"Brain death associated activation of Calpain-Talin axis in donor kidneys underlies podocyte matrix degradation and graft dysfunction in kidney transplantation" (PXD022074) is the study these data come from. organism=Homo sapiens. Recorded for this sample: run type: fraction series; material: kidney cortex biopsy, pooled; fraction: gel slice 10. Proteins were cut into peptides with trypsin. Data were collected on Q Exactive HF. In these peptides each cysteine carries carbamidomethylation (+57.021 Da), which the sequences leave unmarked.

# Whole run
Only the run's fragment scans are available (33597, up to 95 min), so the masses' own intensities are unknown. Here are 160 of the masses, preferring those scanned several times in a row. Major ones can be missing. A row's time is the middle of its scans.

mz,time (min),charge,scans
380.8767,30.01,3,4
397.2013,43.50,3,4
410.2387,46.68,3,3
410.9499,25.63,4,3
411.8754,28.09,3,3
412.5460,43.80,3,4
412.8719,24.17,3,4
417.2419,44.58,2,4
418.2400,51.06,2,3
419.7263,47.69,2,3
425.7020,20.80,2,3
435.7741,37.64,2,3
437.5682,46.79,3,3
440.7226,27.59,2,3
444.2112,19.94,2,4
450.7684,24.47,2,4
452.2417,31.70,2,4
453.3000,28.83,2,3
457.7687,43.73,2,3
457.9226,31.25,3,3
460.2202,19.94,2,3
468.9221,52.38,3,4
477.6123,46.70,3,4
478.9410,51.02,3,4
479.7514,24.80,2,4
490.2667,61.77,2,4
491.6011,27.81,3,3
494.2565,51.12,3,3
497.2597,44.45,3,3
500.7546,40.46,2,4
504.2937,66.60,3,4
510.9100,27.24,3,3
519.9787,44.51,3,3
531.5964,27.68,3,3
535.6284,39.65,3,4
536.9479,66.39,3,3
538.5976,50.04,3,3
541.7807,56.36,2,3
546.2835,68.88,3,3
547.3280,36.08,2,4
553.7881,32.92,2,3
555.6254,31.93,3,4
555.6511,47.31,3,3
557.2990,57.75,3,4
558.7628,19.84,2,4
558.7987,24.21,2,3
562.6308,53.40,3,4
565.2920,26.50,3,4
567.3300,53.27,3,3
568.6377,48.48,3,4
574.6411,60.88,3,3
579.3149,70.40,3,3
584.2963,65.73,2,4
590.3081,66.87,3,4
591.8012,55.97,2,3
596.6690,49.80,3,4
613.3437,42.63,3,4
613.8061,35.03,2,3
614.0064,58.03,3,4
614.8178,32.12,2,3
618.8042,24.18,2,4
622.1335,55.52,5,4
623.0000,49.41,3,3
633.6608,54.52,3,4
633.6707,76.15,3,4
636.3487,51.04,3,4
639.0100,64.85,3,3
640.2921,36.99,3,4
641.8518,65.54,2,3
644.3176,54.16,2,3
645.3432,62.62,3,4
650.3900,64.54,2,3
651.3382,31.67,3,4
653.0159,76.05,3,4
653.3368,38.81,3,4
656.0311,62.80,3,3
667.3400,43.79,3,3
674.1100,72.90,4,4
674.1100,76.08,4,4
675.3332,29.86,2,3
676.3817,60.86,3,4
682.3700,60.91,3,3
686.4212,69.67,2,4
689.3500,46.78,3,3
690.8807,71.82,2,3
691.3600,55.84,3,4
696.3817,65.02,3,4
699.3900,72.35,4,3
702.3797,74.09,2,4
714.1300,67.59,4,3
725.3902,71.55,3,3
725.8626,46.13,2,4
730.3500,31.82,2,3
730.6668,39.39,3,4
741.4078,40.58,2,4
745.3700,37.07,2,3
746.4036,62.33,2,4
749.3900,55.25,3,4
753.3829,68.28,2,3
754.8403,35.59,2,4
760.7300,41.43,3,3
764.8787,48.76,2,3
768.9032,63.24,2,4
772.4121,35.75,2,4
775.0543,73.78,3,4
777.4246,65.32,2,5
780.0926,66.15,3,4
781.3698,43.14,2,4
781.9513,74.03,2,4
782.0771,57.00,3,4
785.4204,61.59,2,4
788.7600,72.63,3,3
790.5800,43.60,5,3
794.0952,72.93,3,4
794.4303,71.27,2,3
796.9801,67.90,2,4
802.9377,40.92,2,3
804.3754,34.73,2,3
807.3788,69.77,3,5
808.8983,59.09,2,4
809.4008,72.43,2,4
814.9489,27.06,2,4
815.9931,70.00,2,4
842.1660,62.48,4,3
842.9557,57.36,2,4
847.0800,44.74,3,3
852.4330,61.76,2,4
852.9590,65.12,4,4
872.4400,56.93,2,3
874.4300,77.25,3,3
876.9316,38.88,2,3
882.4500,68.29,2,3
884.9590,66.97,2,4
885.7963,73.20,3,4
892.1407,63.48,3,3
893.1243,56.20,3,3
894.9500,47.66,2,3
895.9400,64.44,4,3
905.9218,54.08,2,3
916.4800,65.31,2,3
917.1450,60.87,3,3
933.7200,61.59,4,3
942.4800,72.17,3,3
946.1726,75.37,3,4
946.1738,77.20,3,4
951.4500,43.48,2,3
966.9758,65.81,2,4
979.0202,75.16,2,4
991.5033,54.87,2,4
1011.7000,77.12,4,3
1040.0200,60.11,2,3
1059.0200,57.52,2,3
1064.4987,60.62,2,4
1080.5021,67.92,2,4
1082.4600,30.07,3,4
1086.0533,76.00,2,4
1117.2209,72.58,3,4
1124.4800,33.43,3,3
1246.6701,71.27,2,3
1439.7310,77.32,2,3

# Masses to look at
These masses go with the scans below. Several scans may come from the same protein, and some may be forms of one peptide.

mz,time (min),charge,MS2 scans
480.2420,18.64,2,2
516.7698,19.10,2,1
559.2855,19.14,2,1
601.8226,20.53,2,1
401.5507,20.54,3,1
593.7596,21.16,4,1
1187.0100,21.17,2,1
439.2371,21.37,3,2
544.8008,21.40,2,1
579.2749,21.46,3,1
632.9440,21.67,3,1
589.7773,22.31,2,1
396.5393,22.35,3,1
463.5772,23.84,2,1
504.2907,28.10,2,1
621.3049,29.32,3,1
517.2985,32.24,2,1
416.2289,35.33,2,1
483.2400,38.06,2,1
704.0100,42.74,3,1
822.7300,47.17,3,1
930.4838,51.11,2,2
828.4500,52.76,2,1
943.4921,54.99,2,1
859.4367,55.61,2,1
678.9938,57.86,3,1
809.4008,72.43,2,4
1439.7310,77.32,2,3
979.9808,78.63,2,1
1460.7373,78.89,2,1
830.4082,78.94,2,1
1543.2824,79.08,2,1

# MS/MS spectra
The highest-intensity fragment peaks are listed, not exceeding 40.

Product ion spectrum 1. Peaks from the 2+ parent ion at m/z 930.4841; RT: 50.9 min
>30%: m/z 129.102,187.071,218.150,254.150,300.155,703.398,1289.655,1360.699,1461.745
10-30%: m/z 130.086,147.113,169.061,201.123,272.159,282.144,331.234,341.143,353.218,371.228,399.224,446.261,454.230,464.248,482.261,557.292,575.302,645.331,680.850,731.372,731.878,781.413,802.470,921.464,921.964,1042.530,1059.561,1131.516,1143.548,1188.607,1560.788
Match: EGIVTATEQEVKEDIAK
Certainty: high
Source protein: Heat shock protein 75 kDa, mitochondrial (TRAP1, Q12931)
Fragment matches:
m/z 147.113: y1 +K
m/z 218.150: y2 +A
m/z 331.234: y3 +I
m/z 446.261: y4 +D
m/z 575.302: y5 +E
m/z 703.398: y6 +K
m/z 802.470: y7 +V
m/z 1059.561: y9 +QE
m/z 1188.607: y10 +E
m/z 1289.655: y11 +T
m/z 645.331: y11^2+
m/z 1360.699: y12 +A
m/z 680.850: y12^2+
m/z 1461.745: y13 +T
m/z 731.372: y13^2+
m/z 187.071: b2 +EG
m/z 300.155: b3 +I
m/z 399.224: b4 +V
m/z 129.102: y1-H2O
m/z 130.086: y1-NH3
m/z 201.123: y2-NH3
m/z 557.292: y5-H2O
m/z 1042.530: y9-NH3
m/z 169.061: b2-H2O
m/z 282.144: b3-H2O
m/z 482.261: b5-H2O
m/z 272.159: a3
m/z 371.228: a4
m/z 921.964: precursor-NH3^2+
m/z 731.878: y13^2+ isotope

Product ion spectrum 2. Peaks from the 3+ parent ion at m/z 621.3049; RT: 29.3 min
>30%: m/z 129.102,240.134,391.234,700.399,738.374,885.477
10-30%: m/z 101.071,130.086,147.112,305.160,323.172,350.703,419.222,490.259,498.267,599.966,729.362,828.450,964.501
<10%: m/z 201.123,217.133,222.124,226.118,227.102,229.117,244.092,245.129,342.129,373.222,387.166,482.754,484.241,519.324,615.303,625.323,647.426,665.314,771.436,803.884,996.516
Match: (pyro)-QKM(ox)PEDGLSDDKKPFK
Certainty: high
Source protein: Caldesmon (CALD1, Q05682)
Fragment matches:
m/z 147.112: y1 +K
m/z 391.234: y3 +PF
m/z 519.324: y4 +K
m/z 647.426: y5 +K
m/z 964.501: y8 +SDD
m/z 482.754: y8^2+
m/z 625.323: y11^2+ +DGL
m/z 738.374: y13^2+ +PE
m/z 240.134: b2 +(pyro)-QK
m/z 387.166: b3 +M(ox)
m/z 129.102: y1-H2O
m/z 130.086: y1-NH3
m/z 373.222: y6-NH3^2+
m/z 729.362: y13-H2O^2+
m/z 222.124: b2-H2O
m/z 323.172: b3-CH4SO
m/z 615.303: precursor-H2O^3+
m/z 342.129: internal PED
m/z 101.071: Q immonium

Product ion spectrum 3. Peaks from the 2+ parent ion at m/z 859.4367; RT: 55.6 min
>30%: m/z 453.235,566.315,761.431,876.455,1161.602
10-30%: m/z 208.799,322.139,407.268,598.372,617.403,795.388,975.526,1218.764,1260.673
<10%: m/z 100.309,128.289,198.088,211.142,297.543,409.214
Match: GNANTVWVDYPNIVR
Certainty: fairly high
Source protein: Pyruvate kinase PKLR (PKLR, P30613)
Fragment matches:
m/z 598.372: y5
m/z 761.431: y6 +Y
m/z 876.455: y7 +D
m/z 975.526: y8 +V
m/z 1161.602: y9 +W
m/z 1260.673: y10 +V

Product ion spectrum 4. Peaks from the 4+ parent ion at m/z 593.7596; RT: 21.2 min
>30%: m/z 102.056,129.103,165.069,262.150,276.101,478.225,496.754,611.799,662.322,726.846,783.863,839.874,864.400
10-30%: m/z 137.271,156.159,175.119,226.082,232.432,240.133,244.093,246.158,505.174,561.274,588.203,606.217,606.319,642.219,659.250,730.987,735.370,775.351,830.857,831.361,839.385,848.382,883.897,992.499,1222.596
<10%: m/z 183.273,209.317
Match: M(ox)QNDTAENETTEKEEKSESR
Certainty: high
Source protein: Caldesmon (CALD1, Q05682)
Fragment matches:
m/z 175.119: y1 +R
m/z 262.150: y2 +S
m/z 478.225: y4 +SE
m/z 606.319: y5 +K
m/z 735.370: y6 +E
m/z 864.400: y7 +E
m/z 992.499: y8 +K
m/z 496.754: y8^2+
m/z 561.274: y9^2+ +E
m/z 1222.596: y10 +T
m/z 611.799: y10^2+
m/z 662.322: y11^2+ +T
m/z 726.846: y12^2+ +E
m/z 783.863: y13^2+ +N
m/z 848.382: y14^2+ +E
m/z 883.897: y15^2+ +A
m/z 276.101: b2 +M(ox)Q
m/z 505.174: b4 +ND
m/z 606.217: b5 +T
m/z 775.351: y13-NH3^2+
m/z 839.385: y14-H2O^2+
m/z 839.874: y14-NH3^2+
m/z 588.203: b5-H2O
m/z 659.250: b6-H2O
m/z 226.082: internal EN-H2O
m/z 244.093: internal EN
m/z 102.056: E immonium

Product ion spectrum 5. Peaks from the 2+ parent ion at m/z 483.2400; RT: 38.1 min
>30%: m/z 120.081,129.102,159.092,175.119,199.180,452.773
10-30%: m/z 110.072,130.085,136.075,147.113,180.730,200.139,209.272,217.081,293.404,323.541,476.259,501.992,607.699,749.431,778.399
Match: no confident match

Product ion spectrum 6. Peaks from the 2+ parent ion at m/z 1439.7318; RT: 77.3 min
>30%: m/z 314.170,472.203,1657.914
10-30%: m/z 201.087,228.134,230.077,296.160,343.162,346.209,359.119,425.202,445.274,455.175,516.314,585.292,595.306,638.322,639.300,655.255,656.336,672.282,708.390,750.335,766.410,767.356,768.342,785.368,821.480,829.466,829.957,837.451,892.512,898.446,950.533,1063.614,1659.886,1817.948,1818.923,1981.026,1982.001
Match: EAILNDEIYCPPETAVLLASYAVQAK
Certainty: high
Source protein: Radixin (RDX, P35241)
Fragment matches:
m/z 346.209: y3 +QAK
m/z 445.274: y4 +V
m/z 516.314: y5 +A
m/z 766.410: y7 +SY
m/z 837.451: y8 +A
m/z 950.533: y9 +L
m/z 1063.614: y10 +L
m/z 1657.914: y16
m/z 829.466: y16^2+
m/z 1817.948: y17 +C
m/z 1981.026: y18 +Y
m/z 201.087: b2 +EA
m/z 314.170: b3 +I
m/z 785.368: b7
m/z 898.446: b8 +I
m/z 296.160: b3-H2O
m/z 638.322: b6-H2O
m/z 639.300: b6-NH3
m/z 767.356: b7-H2O
m/z 768.342: b7-NH3
m/z 228.134: internal LN
m/z 230.077: internal ND
m/z 343.162: internal LND
m/z 359.119: internal NDE
m/z 425.202: internal PPET
m/z 472.203: internal LNDE
m/z 595.306: internal PPETAV

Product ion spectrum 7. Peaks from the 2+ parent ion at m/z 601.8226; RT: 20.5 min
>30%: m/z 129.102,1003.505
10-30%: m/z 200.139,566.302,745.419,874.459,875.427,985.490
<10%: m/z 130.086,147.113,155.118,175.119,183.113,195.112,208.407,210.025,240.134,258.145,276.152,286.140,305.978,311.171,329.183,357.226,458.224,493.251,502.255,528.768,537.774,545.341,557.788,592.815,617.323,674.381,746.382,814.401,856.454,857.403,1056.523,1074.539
Match: AKEEAERLEK
Certainty: high
Source protein: Radixin (RDX, P35241)
Fragment matches:
m/z 147.113: y1 +K
m/z 276.152: y2 +E
m/z 545.341: y4 +RL
m/z 674.381: y5 +E
m/z 745.419: y6 +A
m/z 874.459: y7 +E
m/z 1003.505: y8 +E
m/z 502.255: y8^2+
m/z 566.302: y9^2+ +K
m/z 200.139: b2 +AK
m/z 329.183: b3 +E
m/z 458.224: b4 +E
m/z 814.401: b7 +AER
m/z 1056.523: b9 +LE
m/z 528.768: b9^2+
m/z 129.102: y1-H2O
m/z 130.086: y1-NH3
m/z 258.145: y2-H2O
m/z 856.454: y7-H2O
m/z 985.490: y8-H2O
m/z 493.251: y8-H2O^2+
m/z 557.788: y9-NH3^2+
m/z 183.113: b2-NH3
m/z 311.171: b3-H2O
m/z 592.815: precursor-H2O^2+

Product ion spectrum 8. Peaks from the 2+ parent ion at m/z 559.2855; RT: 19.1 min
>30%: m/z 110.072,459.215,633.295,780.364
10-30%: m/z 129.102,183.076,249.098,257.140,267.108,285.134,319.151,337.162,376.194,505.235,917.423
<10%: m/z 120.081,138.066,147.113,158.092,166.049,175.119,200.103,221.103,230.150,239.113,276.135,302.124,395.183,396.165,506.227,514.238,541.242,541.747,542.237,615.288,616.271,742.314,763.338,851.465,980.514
Match: HEFQAETKK
Certainty: high
Source protein: Heat shock protein 75 kDa, mitochondrial (TRAP1, Q12931)
Fragment matches:
m/z 147.113: y1 +K
m/z 851.465: y7
m/z 980.514: y8 +E
m/z 267.108: b2 +HE
m/z 542.237: b4 +FQ
m/z 742.314: b6 +AE
m/z 129.102: y1-H2O
m/z 249.098: b2-H2O
m/z 396.165: b3-H2O
m/z 239.113: a2
m/z 514.238: a4
m/z 110.072: H immonium
m/z 120.081: F immonium
Likely interfering peptide: AQHFQENSR, charge 2, m/z 558.76; its peaks: y1 175.119, b2 200.103, b3 337.162, y3 376.194, y4 505.235, y5 633.295, y6 780.364, y7 917.423

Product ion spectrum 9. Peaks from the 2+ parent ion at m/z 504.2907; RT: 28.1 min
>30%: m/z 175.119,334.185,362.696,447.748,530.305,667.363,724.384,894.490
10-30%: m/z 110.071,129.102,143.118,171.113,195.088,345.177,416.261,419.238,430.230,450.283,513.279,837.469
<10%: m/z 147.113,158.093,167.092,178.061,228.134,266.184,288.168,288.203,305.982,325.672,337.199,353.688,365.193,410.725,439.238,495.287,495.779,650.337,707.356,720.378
Match: LGLGHNQIR
Certainty: high
Source protein: Biglycan (BGN, P21810)
Fragment matches:
m/z 175.119: y1 +R
m/z 288.203: y2 +I
m/z 416.261: y3 +Q
m/z 530.305: y4 +N
m/z 667.363: y5 +H
m/z 334.185: y5^2+
m/z 724.384: y6 +G
m/z 362.696: y6^2+
m/z 837.469: y7 +L
m/z 419.238: y7^2+
m/z 894.490: y8 +G
m/z 447.748: y8^2+
m/z 171.113: b2 +LG
m/z 720.378: b7
m/z 158.093: y1-NH3
m/z 513.279: y4-NH3
m/z 650.337: y5-NH3
m/z 325.672: y5-NH3^2+
m/z 707.356: y6-NH3
m/z 410.725: y7-NH3^2+
m/z 439.238: y8-NH3^2+
m/z 266.184: b3-H2O
m/z 143.118: a2
m/z 495.287: precursor-H2O^2+
m/z 495.779: precursor-NH3^2+
m/z 167.092: internal GH-CO
m/z 195.088: internal GH
m/z 228.134: internal GLG
m/z 365.193: internal GLGH
m/z 110.071: H immonium

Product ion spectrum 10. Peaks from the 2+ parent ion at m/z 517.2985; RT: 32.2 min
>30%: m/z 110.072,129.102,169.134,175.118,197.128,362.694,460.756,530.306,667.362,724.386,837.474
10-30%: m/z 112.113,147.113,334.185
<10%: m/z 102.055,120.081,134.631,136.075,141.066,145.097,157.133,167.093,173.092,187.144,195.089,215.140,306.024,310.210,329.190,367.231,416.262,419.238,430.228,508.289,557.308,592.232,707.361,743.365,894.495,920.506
Relative to scan 9, the neutral mass is about 26.02 Da heavier. The peaks in common include scan 9's y4, y5, y5^2+, y6, y6^2+, y7, y7^2+ and y8. Moved by the same mass: scan 9's b2 to 197.128.
Match: (+26)-LGLGHNQIR
Certainty: low
Source protein: Biglycan (BGN, P21810), if the peptide is right
Fragment matches:
m/z 175.118: y1 +R
m/z 416.262: y3 +QI
m/z 530.306: y4 +N
m/z 667.362: y5 +H
m/z 334.185: y5^2+
m/z 724.386: y6 +G
m/z 362.694: y6^2+
m/z 837.474: y7 +L
m/z 419.238: y7^2+
m/z 894.495: y8 +G
m/z 197.128: b2 +(+26)-LG
m/z 310.210: b3 +L
m/z 367.231: b4 +G
m/z 707.361: y6-NH3
m/z 112.113: a1
m/z 169.134: a2
m/z 508.289: precursor-H2O^2+
m/z 167.093: internal GH-CO
m/z 195.089: internal GH
m/z 110.072: H immonium

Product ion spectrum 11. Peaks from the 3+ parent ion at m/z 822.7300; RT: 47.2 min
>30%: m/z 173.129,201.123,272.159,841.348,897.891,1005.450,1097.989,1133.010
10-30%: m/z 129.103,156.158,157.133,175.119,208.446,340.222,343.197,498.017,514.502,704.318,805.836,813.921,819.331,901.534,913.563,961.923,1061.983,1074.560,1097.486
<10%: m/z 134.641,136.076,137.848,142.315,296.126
Match: SLAALSQIAYQRNDDDEEEAAR as its M+1 isotope
Certainty: fairly high
Source protein: a variant or close relative of Caldesmon (CALD1, Q05682)
Fragment matches:
m/z 175.119: y1 +R
m/z 704.318: y6
m/z 805.836: y13^2+
m/z 841.348: y14^2+ +A
m/z 897.891: y15^2+ +I
m/z 961.923: y16^2+ +Q
m/z 1005.450: y17^2+ +S
m/z 1061.983: y18^2+ +L
m/z 1133.010: y20^2+ +AA
m/z 201.123: b2 +SL
m/z 272.159: b3 +A
m/z 343.197: b4 +A
m/z 173.129: a2
m/z 136.076: Y immonium

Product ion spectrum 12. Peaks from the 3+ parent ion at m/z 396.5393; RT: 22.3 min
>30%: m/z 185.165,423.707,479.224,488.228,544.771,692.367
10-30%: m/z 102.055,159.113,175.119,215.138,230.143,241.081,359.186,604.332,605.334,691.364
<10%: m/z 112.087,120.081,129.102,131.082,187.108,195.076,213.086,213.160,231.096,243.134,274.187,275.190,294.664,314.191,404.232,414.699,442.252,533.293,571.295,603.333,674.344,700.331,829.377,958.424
Match: VLEEEEQRR
Certainty: high
Source protein: Caldesmon (CALD1, Q05682)
Fragment matches:
m/z 175.119: y1 +R
m/z 230.143: y3^2+ +QR
m/z 294.664: y4^2+ +E
m/z 359.186: y5^2+ +E
m/z 423.707: y6^2+ +E
m/z 488.228: y7^2+ +E
m/z 544.771: y8^2+ +L
m/z 213.160: b2 +VL
m/z 314.191: y2-NH3
m/z 442.252: y3-NH3
m/z 571.295: y4-NH3
m/z 700.331: y5-NH3
m/z 829.377: y6-NH3
m/z 414.699: y6-H2O^2+
m/z 958.424: y7-NH3
m/z 479.224: y7-H2O^2+
m/z 185.165: a2
m/z 215.138: internal LE-CO
m/z 243.134: internal LE
m/z 102.055: E immonium
m/z 112.087: R-NH3 immonium

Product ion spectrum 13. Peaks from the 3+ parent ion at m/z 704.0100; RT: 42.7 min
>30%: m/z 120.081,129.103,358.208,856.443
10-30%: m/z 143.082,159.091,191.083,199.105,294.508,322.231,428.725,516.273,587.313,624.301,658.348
Match: SMWEKGNVFSSPTAAGTPNK as its M+1 isotope
Certainty: fairly high
Source protein: Caldesmon (CALD1, Q05682)
Fragment matches:
m/z 358.208: y3 +PNK
m/z 516.273: y5 +GT
m/z 587.313: y6 +A
m/z 658.348: y7 +A
m/z 856.443: y9 +PT
m/z 428.725: y9^2+
m/z 129.103: y1-H2O
m/z 191.083: a2
m/z 143.082: internal AA
m/z 199.105: internal PT
m/z 120.081: F immonium
m/z 159.091: W immonium

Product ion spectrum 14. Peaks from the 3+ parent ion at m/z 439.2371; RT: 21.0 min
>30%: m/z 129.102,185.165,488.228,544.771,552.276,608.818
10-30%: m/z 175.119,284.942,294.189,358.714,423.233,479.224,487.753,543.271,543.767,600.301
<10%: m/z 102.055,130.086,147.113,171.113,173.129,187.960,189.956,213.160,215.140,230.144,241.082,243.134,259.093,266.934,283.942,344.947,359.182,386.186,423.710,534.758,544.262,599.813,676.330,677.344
Against scan 12, this peptide measures about 128.09 Da heavier. Recurring here: that scan's b2. Shifted by that mass, divided by the ion's charge: that scan's y3^2+ to 294.189 (y4^2+ here), y4^2+ to 358.714 (y5^2+ here), y5^2+ to 423.233 (y6^2+ here), y6^2+ to 487.753 (y7^2+ here), y7^2+ to 552.276 (y8^2+ here).
Match: VLEEEEQRRK
Certainty: high
Source protein: Caldesmon (CALD1, Q05682)
Fragment matches:
m/z 147.113: y1 +K
m/z 294.189: y4^2+ +QRR
m/z 358.714: y5^2+ +E
m/z 423.233: y6^2+ +E
m/z 487.753: y7^2+ +E
m/z 552.276: y8^2+ +E
m/z 608.818: y9^2+ +L
m/z 213.160: b2 +VL
m/z 129.102: y1-H2O
m/z 130.086: y1-NH3
m/z 543.271: y8-H2O^2+
m/z 543.767: y8-NH3^2+
m/z 599.813: y9-H2O^2+
m/z 600.301: y9-NH3^2+
m/z 185.165: a2
m/z 215.140: internal LE-CO
m/z 241.082: internal EE-H2O
m/z 243.134: internal LE
m/z 259.093: internal EE
m/z 102.055: E immonium

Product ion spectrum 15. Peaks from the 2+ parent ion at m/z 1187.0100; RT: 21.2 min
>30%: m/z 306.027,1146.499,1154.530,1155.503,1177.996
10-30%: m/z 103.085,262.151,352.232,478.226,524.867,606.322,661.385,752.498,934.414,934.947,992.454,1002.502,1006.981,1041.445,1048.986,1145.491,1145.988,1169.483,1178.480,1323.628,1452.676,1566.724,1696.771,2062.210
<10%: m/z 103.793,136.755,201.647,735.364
Match: M(ox)QNDTAENETTEKEEKSESR as its M+1 isotope
Certainty: medium
Close rivals: M(ox)QN(deam)DTAENETTEKEEKSESR - very low
The extra dalton could be deamidation or an isotope peak.
Source protein: Caldesmon (CALD1, Q05682)
Fragment matches, taking the likeliest candidate:
m/z 262.151: y2 +SR
m/z 478.226: y4 +SE
m/z 606.322: y5 +K
m/z 735.364: y6 +E
m/z 1323.628: y11
m/z 1452.676: y12 +E
m/z 1566.724: y13 +N
m/z 1177.996: precursor-NH3^2+

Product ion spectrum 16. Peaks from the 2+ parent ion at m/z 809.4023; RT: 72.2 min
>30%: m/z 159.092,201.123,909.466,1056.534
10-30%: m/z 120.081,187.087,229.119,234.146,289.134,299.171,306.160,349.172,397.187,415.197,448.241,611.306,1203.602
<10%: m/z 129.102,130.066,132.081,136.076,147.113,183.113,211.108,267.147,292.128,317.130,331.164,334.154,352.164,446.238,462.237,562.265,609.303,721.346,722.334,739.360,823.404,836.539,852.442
Match: EVWFFGLQYVDSK
Certainty: high
Source protein: Radixin (RDX, P35241)
Fragment matches:
m/z 147.113: y1 +K
m/z 234.146: y2 +S
m/z 349.172: y3 +D
m/z 448.241: y4 +V
m/z 611.306: y5 +Y
m/z 739.360: y6 +Q
m/z 852.442: y7 +L
m/z 909.466: y8 +G
m/z 1056.534: y9 +F
m/z 1203.602: y10 +F
m/z 229.119: b2 +EV
m/z 415.197: b3 +W
m/z 562.265: b4 +F
m/z 129.102: y1-H2O
m/z 331.164: y3-H2O
m/z 721.346: y6-H2O
m/z 722.334: y6-NH3
m/z 211.108: b2-H2O
m/z 397.187: b3-H2O
m/z 201.123: a2
m/z 292.128: internal QY
m/z 299.171: internal GLQ
m/z 306.160: internal WF-CO
m/z 334.154: internal WF
m/z 352.164: internal FFG
m/z 446.238: internal FGLQ
m/z 462.237: internal GLQY
m/z 120.081: F immonium
m/z 136.076: Y immonium
m/z 159.092: W immonium

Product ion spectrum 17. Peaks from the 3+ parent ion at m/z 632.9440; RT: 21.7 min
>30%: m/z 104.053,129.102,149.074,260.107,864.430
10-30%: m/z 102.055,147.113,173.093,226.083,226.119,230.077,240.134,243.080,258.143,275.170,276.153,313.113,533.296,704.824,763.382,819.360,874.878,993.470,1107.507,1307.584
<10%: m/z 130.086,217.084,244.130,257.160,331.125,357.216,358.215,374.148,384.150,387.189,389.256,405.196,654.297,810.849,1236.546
Match: MQNDTAENETTEKEEK
Certainty: high
Source protein: Caldesmon (CALD1, Q05682)
Fragment matches:
m/z 147.113: y1 +K
m/z 276.153: y2 +E
m/z 405.196: y3 +E
m/z 533.296: y4 +K
m/z 763.382: y6 +TE
m/z 864.430: y7 +T
m/z 993.470: y8 +E
m/z 1107.507: y9 +N
m/z 1236.546: y10 +E
m/z 1307.584: y11 +A
m/z 654.297: y11^2+
m/z 704.824: y12^2+ +T
m/z 819.360: y14^2+ +ND
m/z 260.107: b2 +MQ
m/z 374.148: b3 +N
m/z 129.102: y1-H2O
m/z 130.086: y1-NH3
m/z 258.143: y2-H2O
m/z 387.189: y3-H2O
m/z 810.849: y14-NH3^2+
m/z 874.878: y15-NH3^2+
m/z 243.080: b2-NH3
m/z 173.093: internal TA
m/z 230.077: internal ND
m/z 313.113: internal NDT-H2O
m/z 331.125: internal NDT
m/z 102.055: E immonium
m/z 104.053: M immonium

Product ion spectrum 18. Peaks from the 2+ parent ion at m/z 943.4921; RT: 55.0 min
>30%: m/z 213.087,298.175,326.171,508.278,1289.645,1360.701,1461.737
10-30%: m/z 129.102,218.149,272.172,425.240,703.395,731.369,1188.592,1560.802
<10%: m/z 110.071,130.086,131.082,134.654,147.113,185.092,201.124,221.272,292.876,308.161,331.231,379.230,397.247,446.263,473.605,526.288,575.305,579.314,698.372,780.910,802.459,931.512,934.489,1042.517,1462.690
Against scan 1, this peptide measures about 26.02 Da heavier. Shared peaks include scan 1's y5, y6, y7, y10, y11, y12, y13 and y13^2+. Shifted by that mass: scan 1's b2 to 213.087, b3 to 326.171, b4 to 425.240.
Match: (+26)-EGIVTATEQEVKEDIAK
Certainty: fairly high
Source protein: Heat shock protein 75 kDa, mitochondrial (TRAP1, Q12931)
Fragment matches:
m/z 147.113: y1 +K
m/z 218.149: y2 +A
m/z 331.231: y3 +I
m/z 446.263: y4 +D
m/z 575.305: y5 +E
m/z 703.395: y6 +K
m/z 802.459: y7 +V
m/z 931.512: y8 +E
m/z 1188.592: y10 +EQ
m/z 1289.645: y11 +T
m/z 1360.701: y12 +A
m/z 1461.737: y13 +T
m/z 731.369: y13^2+
m/z 1560.802: y14 +V
m/z 780.910: y14^2+
m/z 213.087: b2 +(+26)-EG
m/z 326.171: b3 +I
m/z 425.240: b4 +V
m/z 526.288: b5 +T
m/z 698.372: b7 +AT
m/z 129.102: y1-H2O
m/z 130.086: y1-NH3
m/z 201.124: y2-NH3
m/z 308.161: b3-H2O
m/z 508.278: b5-H2O
m/z 579.314: b6-H2O
m/z 185.092: a2
m/z 298.175: a3
m/z 397.247: a4
m/z 934.489: precursor-H2O^2+

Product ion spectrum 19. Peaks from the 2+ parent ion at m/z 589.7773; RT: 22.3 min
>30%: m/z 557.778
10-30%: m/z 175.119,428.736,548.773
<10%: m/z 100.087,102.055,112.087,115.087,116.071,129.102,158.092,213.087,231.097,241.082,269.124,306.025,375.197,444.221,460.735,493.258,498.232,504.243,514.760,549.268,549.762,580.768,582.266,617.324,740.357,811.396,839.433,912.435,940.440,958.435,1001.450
Match: EEM(ox)RLEAER
Certainty: high
Source protein: Caldesmon (CALD1, Q05682)
Fragment matches:
m/z 175.119: y1 +R
m/z 375.197: y3 +AE
m/z 504.243: y4 +E
m/z 617.324: y5 +L
m/z 460.735: y7^2+ +M(ox)R
m/z 158.092: y1-NH3
m/z 428.736: y7-CH4SO^2+
m/z 241.082: b2-H2O
m/z 498.232: b4-CH4SO
m/z 740.357: b6-CH4SO
m/z 811.396: b7-CH4SO
m/z 940.440: b8-CH4SO
m/z 102.055: a1
m/z 231.097: a2
m/z 557.778: precursor-CH4SO^2+
m/z 580.768: precursor-H2O^2+
m/z 112.087: R-NH3 immonium

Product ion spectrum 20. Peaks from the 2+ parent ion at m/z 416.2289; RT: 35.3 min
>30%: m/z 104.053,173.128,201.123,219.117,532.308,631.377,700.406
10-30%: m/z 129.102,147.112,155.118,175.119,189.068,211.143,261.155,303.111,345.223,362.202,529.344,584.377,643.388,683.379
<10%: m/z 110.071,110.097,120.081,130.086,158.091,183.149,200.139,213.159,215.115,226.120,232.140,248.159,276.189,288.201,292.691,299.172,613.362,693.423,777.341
Match: MGNLALGR
Certainty: high
Source protein: Netrin-4 (NTN4, Q9HB63)
Fragment matches:
m/z 175.119: y1 +R
m/z 232.140: y2 +G
m/z 345.223: y3 +L
m/z 529.344: y5 +LA
m/z 643.388: y6 +N
m/z 700.406: y7 +G
m/z 189.068: b2 +MG
m/z 303.111: b3 +N
m/z 158.091: y1-NH3
m/z 215.115: y2-NH3
m/z 683.379: y7-NH3
m/z 299.172: internal NLA
m/z 104.053: M immonium

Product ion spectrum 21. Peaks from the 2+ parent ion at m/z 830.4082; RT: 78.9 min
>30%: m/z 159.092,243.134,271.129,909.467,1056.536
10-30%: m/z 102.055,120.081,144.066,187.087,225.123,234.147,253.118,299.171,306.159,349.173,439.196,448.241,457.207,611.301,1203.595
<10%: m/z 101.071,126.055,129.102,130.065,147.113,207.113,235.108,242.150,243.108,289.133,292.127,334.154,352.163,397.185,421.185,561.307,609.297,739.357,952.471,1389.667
Relative to scan 16, this peptide measures about 42.01 Da heavier. Recurring here: scan 16's y2, y3, y4, y5, y6, y8, y9 and y10. Shifted by that mass: scan 16's b2 to 271.129, b3 to 457.207.
Match: (ac)-EVWFFGLQYVDSK
Certainty: medium
Source protein: Radixin (RDX, P35241), if the peptide is right
Fragment matches:
m/z 147.113: y1 +K
m/z 234.147: y2 +S
m/z 349.173: y3 +D
m/z 448.241: y4 +V
m/z 611.301: y5 +Y
m/z 739.357: y6 +Q
m/z 909.467: y8 +GL
m/z 1056.536: y9 +F
m/z 1203.595: y10 +F
m/z 1389.667: y11 +W
m/z 271.129: b2 +(ac)-EV
m/z 457.207: b3 +W
m/z 129.102: y1-H2O
m/z 253.118: b2-H2O
m/z 439.196: b3-H2O
m/z 144.066: a1
m/z 243.134: a2
m/z 242.150: internal LQ
m/z 292.127: internal QY
m/z 299.171: internal GLQ
m/z 306.159: internal WF-CO
m/z 334.154: internal WF
m/z 352.163: internal FFG
m/z 101.071: Q immonium
m/z 102.055: E immonium
m/z 120.081: F immonium
m/z 159.092: W immonium

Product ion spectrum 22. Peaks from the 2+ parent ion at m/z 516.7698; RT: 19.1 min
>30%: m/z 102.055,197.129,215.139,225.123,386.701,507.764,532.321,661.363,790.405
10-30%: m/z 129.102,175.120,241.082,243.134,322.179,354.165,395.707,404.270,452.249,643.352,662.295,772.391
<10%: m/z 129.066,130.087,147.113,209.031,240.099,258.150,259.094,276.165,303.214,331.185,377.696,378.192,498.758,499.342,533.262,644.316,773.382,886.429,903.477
Match: ELEEQTRK
Certainty: high
Source protein: Radixin (RDX, P35241)
Fragment matches:
m/z 147.113: y1 +K
m/z 303.214: y2 +R
m/z 532.321: y4 +QT
m/z 661.363: y5 +E
m/z 331.185: y5^2+
m/z 790.405: y6 +E
m/z 395.707: y6^2+
m/z 452.249: y7^2+ +L
m/z 243.134: b2 +EL
m/z 886.429: b7
m/z 129.102: y1-H2O
m/z 130.087: y1-NH3
m/z 258.150: y4-NH3^2+
m/z 643.352: y5-H2O
m/z 322.179: y5-H2O^2+
m/z 772.391: y6-H2O
m/z 773.382: y6-NH3
m/z 386.701: y6-H2O^2+
m/z 225.123: b2-H2O
m/z 354.165: b3-H2O
m/z 102.055: a1
m/z 215.139: a2
m/z 507.764: precursor-H2O^2+
m/z 241.082: internal EE-H2O
m/z 259.094: internal EE

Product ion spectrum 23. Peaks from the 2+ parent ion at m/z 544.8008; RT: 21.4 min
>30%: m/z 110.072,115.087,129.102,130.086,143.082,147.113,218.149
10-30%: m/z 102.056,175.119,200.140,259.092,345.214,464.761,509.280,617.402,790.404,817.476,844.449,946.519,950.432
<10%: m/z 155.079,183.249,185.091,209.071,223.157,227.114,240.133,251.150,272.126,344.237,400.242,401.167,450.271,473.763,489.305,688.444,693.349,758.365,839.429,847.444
Match: AAEEAKSAIAK
Certainty: high
Source protein: Radixin (RDX, P35241)
Fragment matches:
m/z 147.113: y1 +K
m/z 218.149: y2 +A
m/z 489.305: y5 +SAI
m/z 617.402: y6 +K
m/z 688.444: y7 +A
m/z 817.476: y8 +E
m/z 946.519: y9 +E
m/z 473.763: y9^2+
m/z 509.280: y10^2+ +A
m/z 143.082: b2 +AA
m/z 272.126: b3 +E
m/z 401.167: b4 +E
m/z 758.365: b8
m/z 129.102: y1-H2O
m/z 130.086: y1-NH3
m/z 200.140: y2-H2O
m/z 400.242: y8-H2O^2+
m/z 464.761: y9-H2O^2+
m/z 115.087: a2
m/z 259.092: internal EE
m/z 102.056: E immonium

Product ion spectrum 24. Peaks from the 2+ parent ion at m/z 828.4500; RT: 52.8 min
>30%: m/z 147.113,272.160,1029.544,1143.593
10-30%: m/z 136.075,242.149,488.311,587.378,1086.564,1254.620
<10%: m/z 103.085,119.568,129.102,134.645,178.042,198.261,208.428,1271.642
Match: TGILQGGPESEVELVK
Certainty: high
Source protein: Pyruvate kinase PKLR (PKLR, P30613)
Fragment matches:
m/z 147.113: y1 +K
m/z 488.311: y4 +ELV
m/z 587.378: y5 +V
m/z 1029.544: y9
m/z 1086.564: y10 +G
m/z 1143.593: y11 +G
m/z 1271.642: y12 +Q
m/z 272.160: b3 +TGI
m/z 129.102: y1-H2O
m/z 1254.620: y12-NH3
m/z 242.149: internal LQ

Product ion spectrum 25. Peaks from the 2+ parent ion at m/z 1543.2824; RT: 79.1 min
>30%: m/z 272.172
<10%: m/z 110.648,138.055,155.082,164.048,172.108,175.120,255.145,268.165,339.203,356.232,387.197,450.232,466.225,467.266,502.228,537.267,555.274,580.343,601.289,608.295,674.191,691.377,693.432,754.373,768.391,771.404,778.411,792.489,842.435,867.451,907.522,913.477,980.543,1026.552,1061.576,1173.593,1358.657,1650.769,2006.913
Match: ASEPGLAQLLVDQIYENAM(ox)IAAGLVDDPR
Certainty: high
Source protein: Heat shock protein 75 kDa, mitochondrial (TRAP1, Q12931)
Fragment matches:
m/z 175.120: y1 +R
m/z 272.172: y2 +P
m/z 387.197: y3 +D
m/z 502.228: y4 +D
m/z 601.289: y5 +V
m/z 771.404: y7 +GL
m/z 842.435: y8 +A
m/z 913.477: y9 +A
m/z 1026.552: y10 +I
m/z 1173.593: y11 +M(ox)
m/z 1358.657: y13 +NA
m/z 1650.769: y15 +YE
m/z 2006.913: y18 +DQI
m/z 555.274: b6
m/z 754.373: b8 +AQ
m/z 867.451: b9 +L
m/z 980.543: b10 +L
m/z 255.145: y2-NH3
m/z 537.267: b6-H2O
m/z 608.295: b7-H2O
m/z 155.082: internal PG
m/z 268.165: internal PGL
m/z 339.203: internal PGLA
m/z 580.343: internal PGLAQL

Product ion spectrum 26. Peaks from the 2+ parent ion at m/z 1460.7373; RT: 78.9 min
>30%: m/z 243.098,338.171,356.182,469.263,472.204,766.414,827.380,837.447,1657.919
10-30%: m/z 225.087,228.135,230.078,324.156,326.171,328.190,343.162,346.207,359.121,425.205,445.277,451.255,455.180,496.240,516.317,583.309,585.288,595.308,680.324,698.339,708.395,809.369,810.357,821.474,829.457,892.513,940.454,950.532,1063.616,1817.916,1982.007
Relative to scan 6, the neutral mass is about 42.01 Da heavier. Recurring here: that scan's y4, y5, y7, y8, y9, y10, y16 and y16^2+. Moved by the same mass: that scan's b2 to 243.098, b3 to 356.182, b7 to 827.380, b8 to 940.454.
Match: (ac)-EAILNDEIYCPPETAVLLASYAVQAK
Certainty: fairly high
Source protein: Radixin (RDX, P35241)
Fragment matches:
m/z 346.207: y3 +QAK
m/z 445.277: y4 +V
m/z 516.317: y5 +A
m/z 766.414: y7 +SY
m/z 837.447: y8 +A
m/z 950.532: y9 +L
m/z 1063.616: y10 +L
m/z 1657.919: y16
m/z 829.457: y16^2+
m/z 243.098: b2 +(ac)-EA
m/z 356.182: b3 +I
m/z 469.263: b4 +L
m/z 583.309: b5 +N
m/z 698.339: b6 +D
m/z 827.380: b7 +E
m/z 940.454: b8 +I
m/z 225.087: b2-H2O
m/z 338.171: b3-H2O
m/z 451.255: b4-H2O
m/z 680.324: b6-H2O
m/z 809.369: b7-H2O
m/z 810.357: b7-NH3
m/z 328.190: a3
m/z 228.135: internal LN
m/z 230.078: internal ND
m/z 324.156: internal PPE
m/z 343.162: internal LND
m/z 359.121: internal NDE
m/z 425.205: internal PPET
m/z 472.204: internal LNDE
m/z 496.240: internal PPETA
m/z 595.308: internal PPETAV

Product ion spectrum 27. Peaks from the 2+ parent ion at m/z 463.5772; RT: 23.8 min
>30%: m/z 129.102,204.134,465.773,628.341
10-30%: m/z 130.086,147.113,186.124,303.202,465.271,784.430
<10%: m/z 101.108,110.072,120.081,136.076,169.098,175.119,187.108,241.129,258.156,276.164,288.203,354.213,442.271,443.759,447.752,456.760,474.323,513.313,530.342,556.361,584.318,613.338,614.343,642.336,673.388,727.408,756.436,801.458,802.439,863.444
Match: no reliable match

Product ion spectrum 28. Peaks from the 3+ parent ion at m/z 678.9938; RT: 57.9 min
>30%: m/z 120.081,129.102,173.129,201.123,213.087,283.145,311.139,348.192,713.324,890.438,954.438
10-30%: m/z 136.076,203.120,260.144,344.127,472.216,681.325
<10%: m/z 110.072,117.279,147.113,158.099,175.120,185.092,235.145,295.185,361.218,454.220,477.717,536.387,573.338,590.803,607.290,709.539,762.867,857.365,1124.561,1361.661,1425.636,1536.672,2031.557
Match: SIFYVPDMKPSM(ox)FDVSR
Certainty: high
Source protein: Heat shock protein 75 kDa, mitochondrial (TRAP1, Q12931)
Fragment matches:
m/z 175.120: y1 +R
m/z 361.218: y3 +VS
m/z 954.438: y8
m/z 477.717: y8^2+
m/z 607.290: y10^2+ +MK
m/z 1425.636: y12 +PD
m/z 713.324: y12^2+
m/z 762.867: y13^2+ +V
m/z 201.123: b2 +SI
m/z 348.192: b3 +F
m/z 890.438: y8-CH4SO
m/z 681.325: y12-CH4SO^2+
m/z 173.129: a2
m/z 185.092: internal PS
m/z 213.087: internal PD
m/z 260.144: internal MK
m/z 283.145: internal FY-CO
m/z 311.139: internal FY
m/z 344.127: internal PDM
m/z 120.081: F immonium
m/z 136.076: Y immonium

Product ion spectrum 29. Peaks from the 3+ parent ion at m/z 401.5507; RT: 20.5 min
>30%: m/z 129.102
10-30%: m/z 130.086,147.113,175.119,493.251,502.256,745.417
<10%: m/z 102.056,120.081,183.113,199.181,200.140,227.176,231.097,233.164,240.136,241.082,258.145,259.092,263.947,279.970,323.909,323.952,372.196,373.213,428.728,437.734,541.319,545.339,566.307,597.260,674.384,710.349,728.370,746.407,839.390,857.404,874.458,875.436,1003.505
Same neutral mass as scan 7, in a different charge state and at about the same time. Recurring here: scan 7's y1, y4, y5, y6, y7, y8, y8^2+ and y9^2+.
Match: AKEEAERLEK
Certainty: high
Source protein: Radixin (RDX, P35241)
Fragment matches:
m/z 147.113: y1 +K
m/z 545.339: y4 +RLE
m/z 674.384: y5 +E
m/z 745.417: y6 +A
m/z 373.213: y6^2+
m/z 874.458: y7 +E
m/z 437.734: y7^2+
m/z 1003.505: y8 +E
m/z 502.256: y8^2+
m/z 566.307: y9^2+ +K
m/z 200.140: b2 +AK
m/z 129.102: y1-H2O
m/z 130.086: y1-NH3
m/z 258.145: y2-H2O
m/z 428.728: y7-H2O^2+
m/z 493.251: y8-H2O^2+
m/z 183.113: b2-NH3
m/z 102.056: E immonium

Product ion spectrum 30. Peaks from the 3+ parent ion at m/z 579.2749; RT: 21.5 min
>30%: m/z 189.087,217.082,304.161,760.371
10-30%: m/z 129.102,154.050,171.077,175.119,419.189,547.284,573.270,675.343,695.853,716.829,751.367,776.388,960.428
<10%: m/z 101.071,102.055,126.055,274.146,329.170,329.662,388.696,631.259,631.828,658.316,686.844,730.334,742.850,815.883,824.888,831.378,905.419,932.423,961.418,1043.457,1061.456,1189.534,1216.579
Match: SEEERVTETQKN(deam)ER
Certainty: high
Source protein: Radixin (RDX, P35241)
Fragment matches:
m/z 175.119: y1 +R
m/z 304.161: y2 +E
m/z 419.189: y3 +N(deam)
m/z 547.284: y4 +K
m/z 274.146: y4^2+
m/z 675.343: y5 +Q
m/z 776.388: y6 +T
m/z 388.696: y6^2+
m/z 695.853: y11^2+
m/z 760.371: y12^2+ +E
m/z 824.888: y13^2+ +E
m/z 217.082: b2 +SE
m/z 631.259: b5 +EER
m/z 730.334: b6 +V
m/z 831.378: b7 +T
m/z 960.428: b8 +E
m/z 1189.534: b10 +TQ
m/z 716.829: b12^2+ +KN(deam)
m/z 658.316: y5-NH3
m/z 329.170: y5-H2O^2+
m/z 329.662: y5-NH3^2+
m/z 686.844: y11-H2O^2+
m/z 751.367: y12-H2O^2+
m/z 815.883: y13-H2O^2+
m/z 1043.457: b9-H2O
m/z 189.087: a2
m/z 573.270: precursor-H2O^3+
m/z 101.071: Q immonium
m/z 102.055: E immonium

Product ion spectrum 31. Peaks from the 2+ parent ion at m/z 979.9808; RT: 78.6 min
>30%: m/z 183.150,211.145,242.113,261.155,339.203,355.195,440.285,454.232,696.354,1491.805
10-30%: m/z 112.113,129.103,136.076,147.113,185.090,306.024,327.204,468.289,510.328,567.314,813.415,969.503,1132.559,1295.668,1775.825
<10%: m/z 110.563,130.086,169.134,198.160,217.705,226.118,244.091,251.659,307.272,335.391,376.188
Match: (+26)-IAQDLEMYGVNYFEIK
Certainty: fairly high
Source protein: Radixin (RDX, P35241)
Fragment matches:
m/z 147.113: y1 +K
m/z 813.415: y6
m/z 969.503: y8 +GV
m/z 1132.559: y9 +Y
m/z 211.145: b2 +(+26)-IA
m/z 339.203: b3 +Q
m/z 454.232: b4 +D
m/z 567.314: b5 +L
m/z 696.354: b6 +E
m/z 129.103: y1-H2O
m/z 130.086: y1-NH3
m/z 112.113: a1
m/z 183.150: a2
m/z 244.091: internal QD
m/z 136.076: Y immonium

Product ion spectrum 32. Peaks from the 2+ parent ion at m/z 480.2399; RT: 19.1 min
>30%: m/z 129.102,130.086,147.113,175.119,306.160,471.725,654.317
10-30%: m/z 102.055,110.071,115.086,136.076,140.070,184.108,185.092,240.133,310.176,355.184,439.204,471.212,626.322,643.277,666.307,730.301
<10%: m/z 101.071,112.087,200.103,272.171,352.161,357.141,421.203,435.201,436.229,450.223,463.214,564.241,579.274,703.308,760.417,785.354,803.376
Match: (pyro)-QKREEMR
Certainty: high
Source protein: Caldesmon (CALD1, Q05682)
Fragment matches:
m/z 175.119: y1 +R
m/z 306.160: y2 +M
m/z 435.201: y3 +E
m/z 564.241: y4 +E
m/z 240.133: b2 +(pyro)-QK
m/z 654.317: b5 +REE
m/z 785.354: b6 +M
m/z 703.308: y5-NH3
m/z 352.161: y5-NH3^2+
m/z 626.322: a5
m/z 471.725: precursor-NH3^2+
m/z 101.071: Q immonium
m/z 102.055: E immonium
m/z 112.087: R-NH3 immonium

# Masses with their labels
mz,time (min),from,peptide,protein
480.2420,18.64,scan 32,(pyro)-QKREEMR,CALD1
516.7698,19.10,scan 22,ELEEQTRK,RDX
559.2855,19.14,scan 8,HEFQAETKK,TRAP1
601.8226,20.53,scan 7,AKEEAERLEK,RDX
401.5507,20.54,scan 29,AKEEAERLEK,RDX
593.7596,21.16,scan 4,M(ox)QNDTAENETTEKEEKSESR,CALD1
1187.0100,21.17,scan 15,M(ox)QNDTAENETTEKEEKSESR as its M+1 isotope (uncertain),CALD1
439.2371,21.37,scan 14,VLEEEEQRRK,CALD1
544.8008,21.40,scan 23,AAEEAKSAIAK,RDX
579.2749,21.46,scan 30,SEEERVTETQKN(deam)ER,RDX
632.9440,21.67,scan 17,MQNDTAENETTEKEEK,CALD1
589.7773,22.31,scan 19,EEM(ox)RLEAER,CALD1
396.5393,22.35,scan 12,VLEEEEQRR,CALD1
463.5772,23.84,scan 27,unknown,-
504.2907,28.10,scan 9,LGLGHNQIR,BGN
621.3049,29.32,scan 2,(pyro)-QKM(ox)PEDGLSDDKKPFK,CALD1
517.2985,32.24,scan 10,(+26)-LGLGHNQIR (uncertain),"BGN, if the peptide is right"
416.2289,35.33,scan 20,MGNLALGR,NTN4
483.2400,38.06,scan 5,unknown,-
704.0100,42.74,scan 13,SMWEKGNVFSSPTAAGTPNK as its M+1 isotope,CALD1
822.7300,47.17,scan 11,SLAALSQIAYQRNDDDEEEAAR as its M+1 isotope,a variant or close relative of CALD1
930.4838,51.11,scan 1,EGIVTATEQEVKEDIAK,TRAP1
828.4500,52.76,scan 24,TGILQGGPESEVELVK,PKLR
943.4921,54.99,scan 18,(+26)-EGIVTATEQEVKEDIAK,TRAP1
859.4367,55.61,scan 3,GNANTVWVDYPNIVR,PKLR
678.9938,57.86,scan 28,SIFYVPDMKPSM(ox)FDVSR,TRAP1
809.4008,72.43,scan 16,EVWFFGLQYVDSK,RDX
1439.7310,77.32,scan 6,EAILNDEIYCPPETAVLLASYAVQAK,RDX
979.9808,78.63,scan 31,(+26)-IAQDLEMYGVNYFEIK,RDX
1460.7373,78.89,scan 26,(ac)-EAILNDEIYCPPETAVLLASYAVQAK,RDX
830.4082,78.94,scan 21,(ac)-EVWFFGLQYVDSK (uncertain),"RDX, if the peptide is right"
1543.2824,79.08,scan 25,ASEPGLAQLLVDQIYENAM(ox)IAAGLVDDPR,TRAP1

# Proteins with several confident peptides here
- Scans 1, 8, 18, 25 and 28: 4 peptides of Heat shock protein 75 kDa, mitochondrial (TRAP1, Q12931). These scans cover residues 88-96, 341-357, 450-466 and 659-687 of its 704 residues.
- Scans 2, 4, 11, 12, 13, 14, 15, 17, 19 and 32: 9 peptides of Caldesmon (CALD1, Q05682) or of its close relatives.
- Scans 3 and 24: 2 peptides of Pyruvate kinase PKLR (PKLR, P30613). These scans cover residues 164-179 and 195-209 of its 574 residues.
- Scans 6, 7, 16, 22, 23, 26, 29, 30 and 31: 7 peptides of Radixin (RDX, P35241). These scans cover residues 41-53, 108-133, 194-209, 364-371, 382-391, 395-405 and 510-523 of its 583 residues. Scan 21 may belong here too.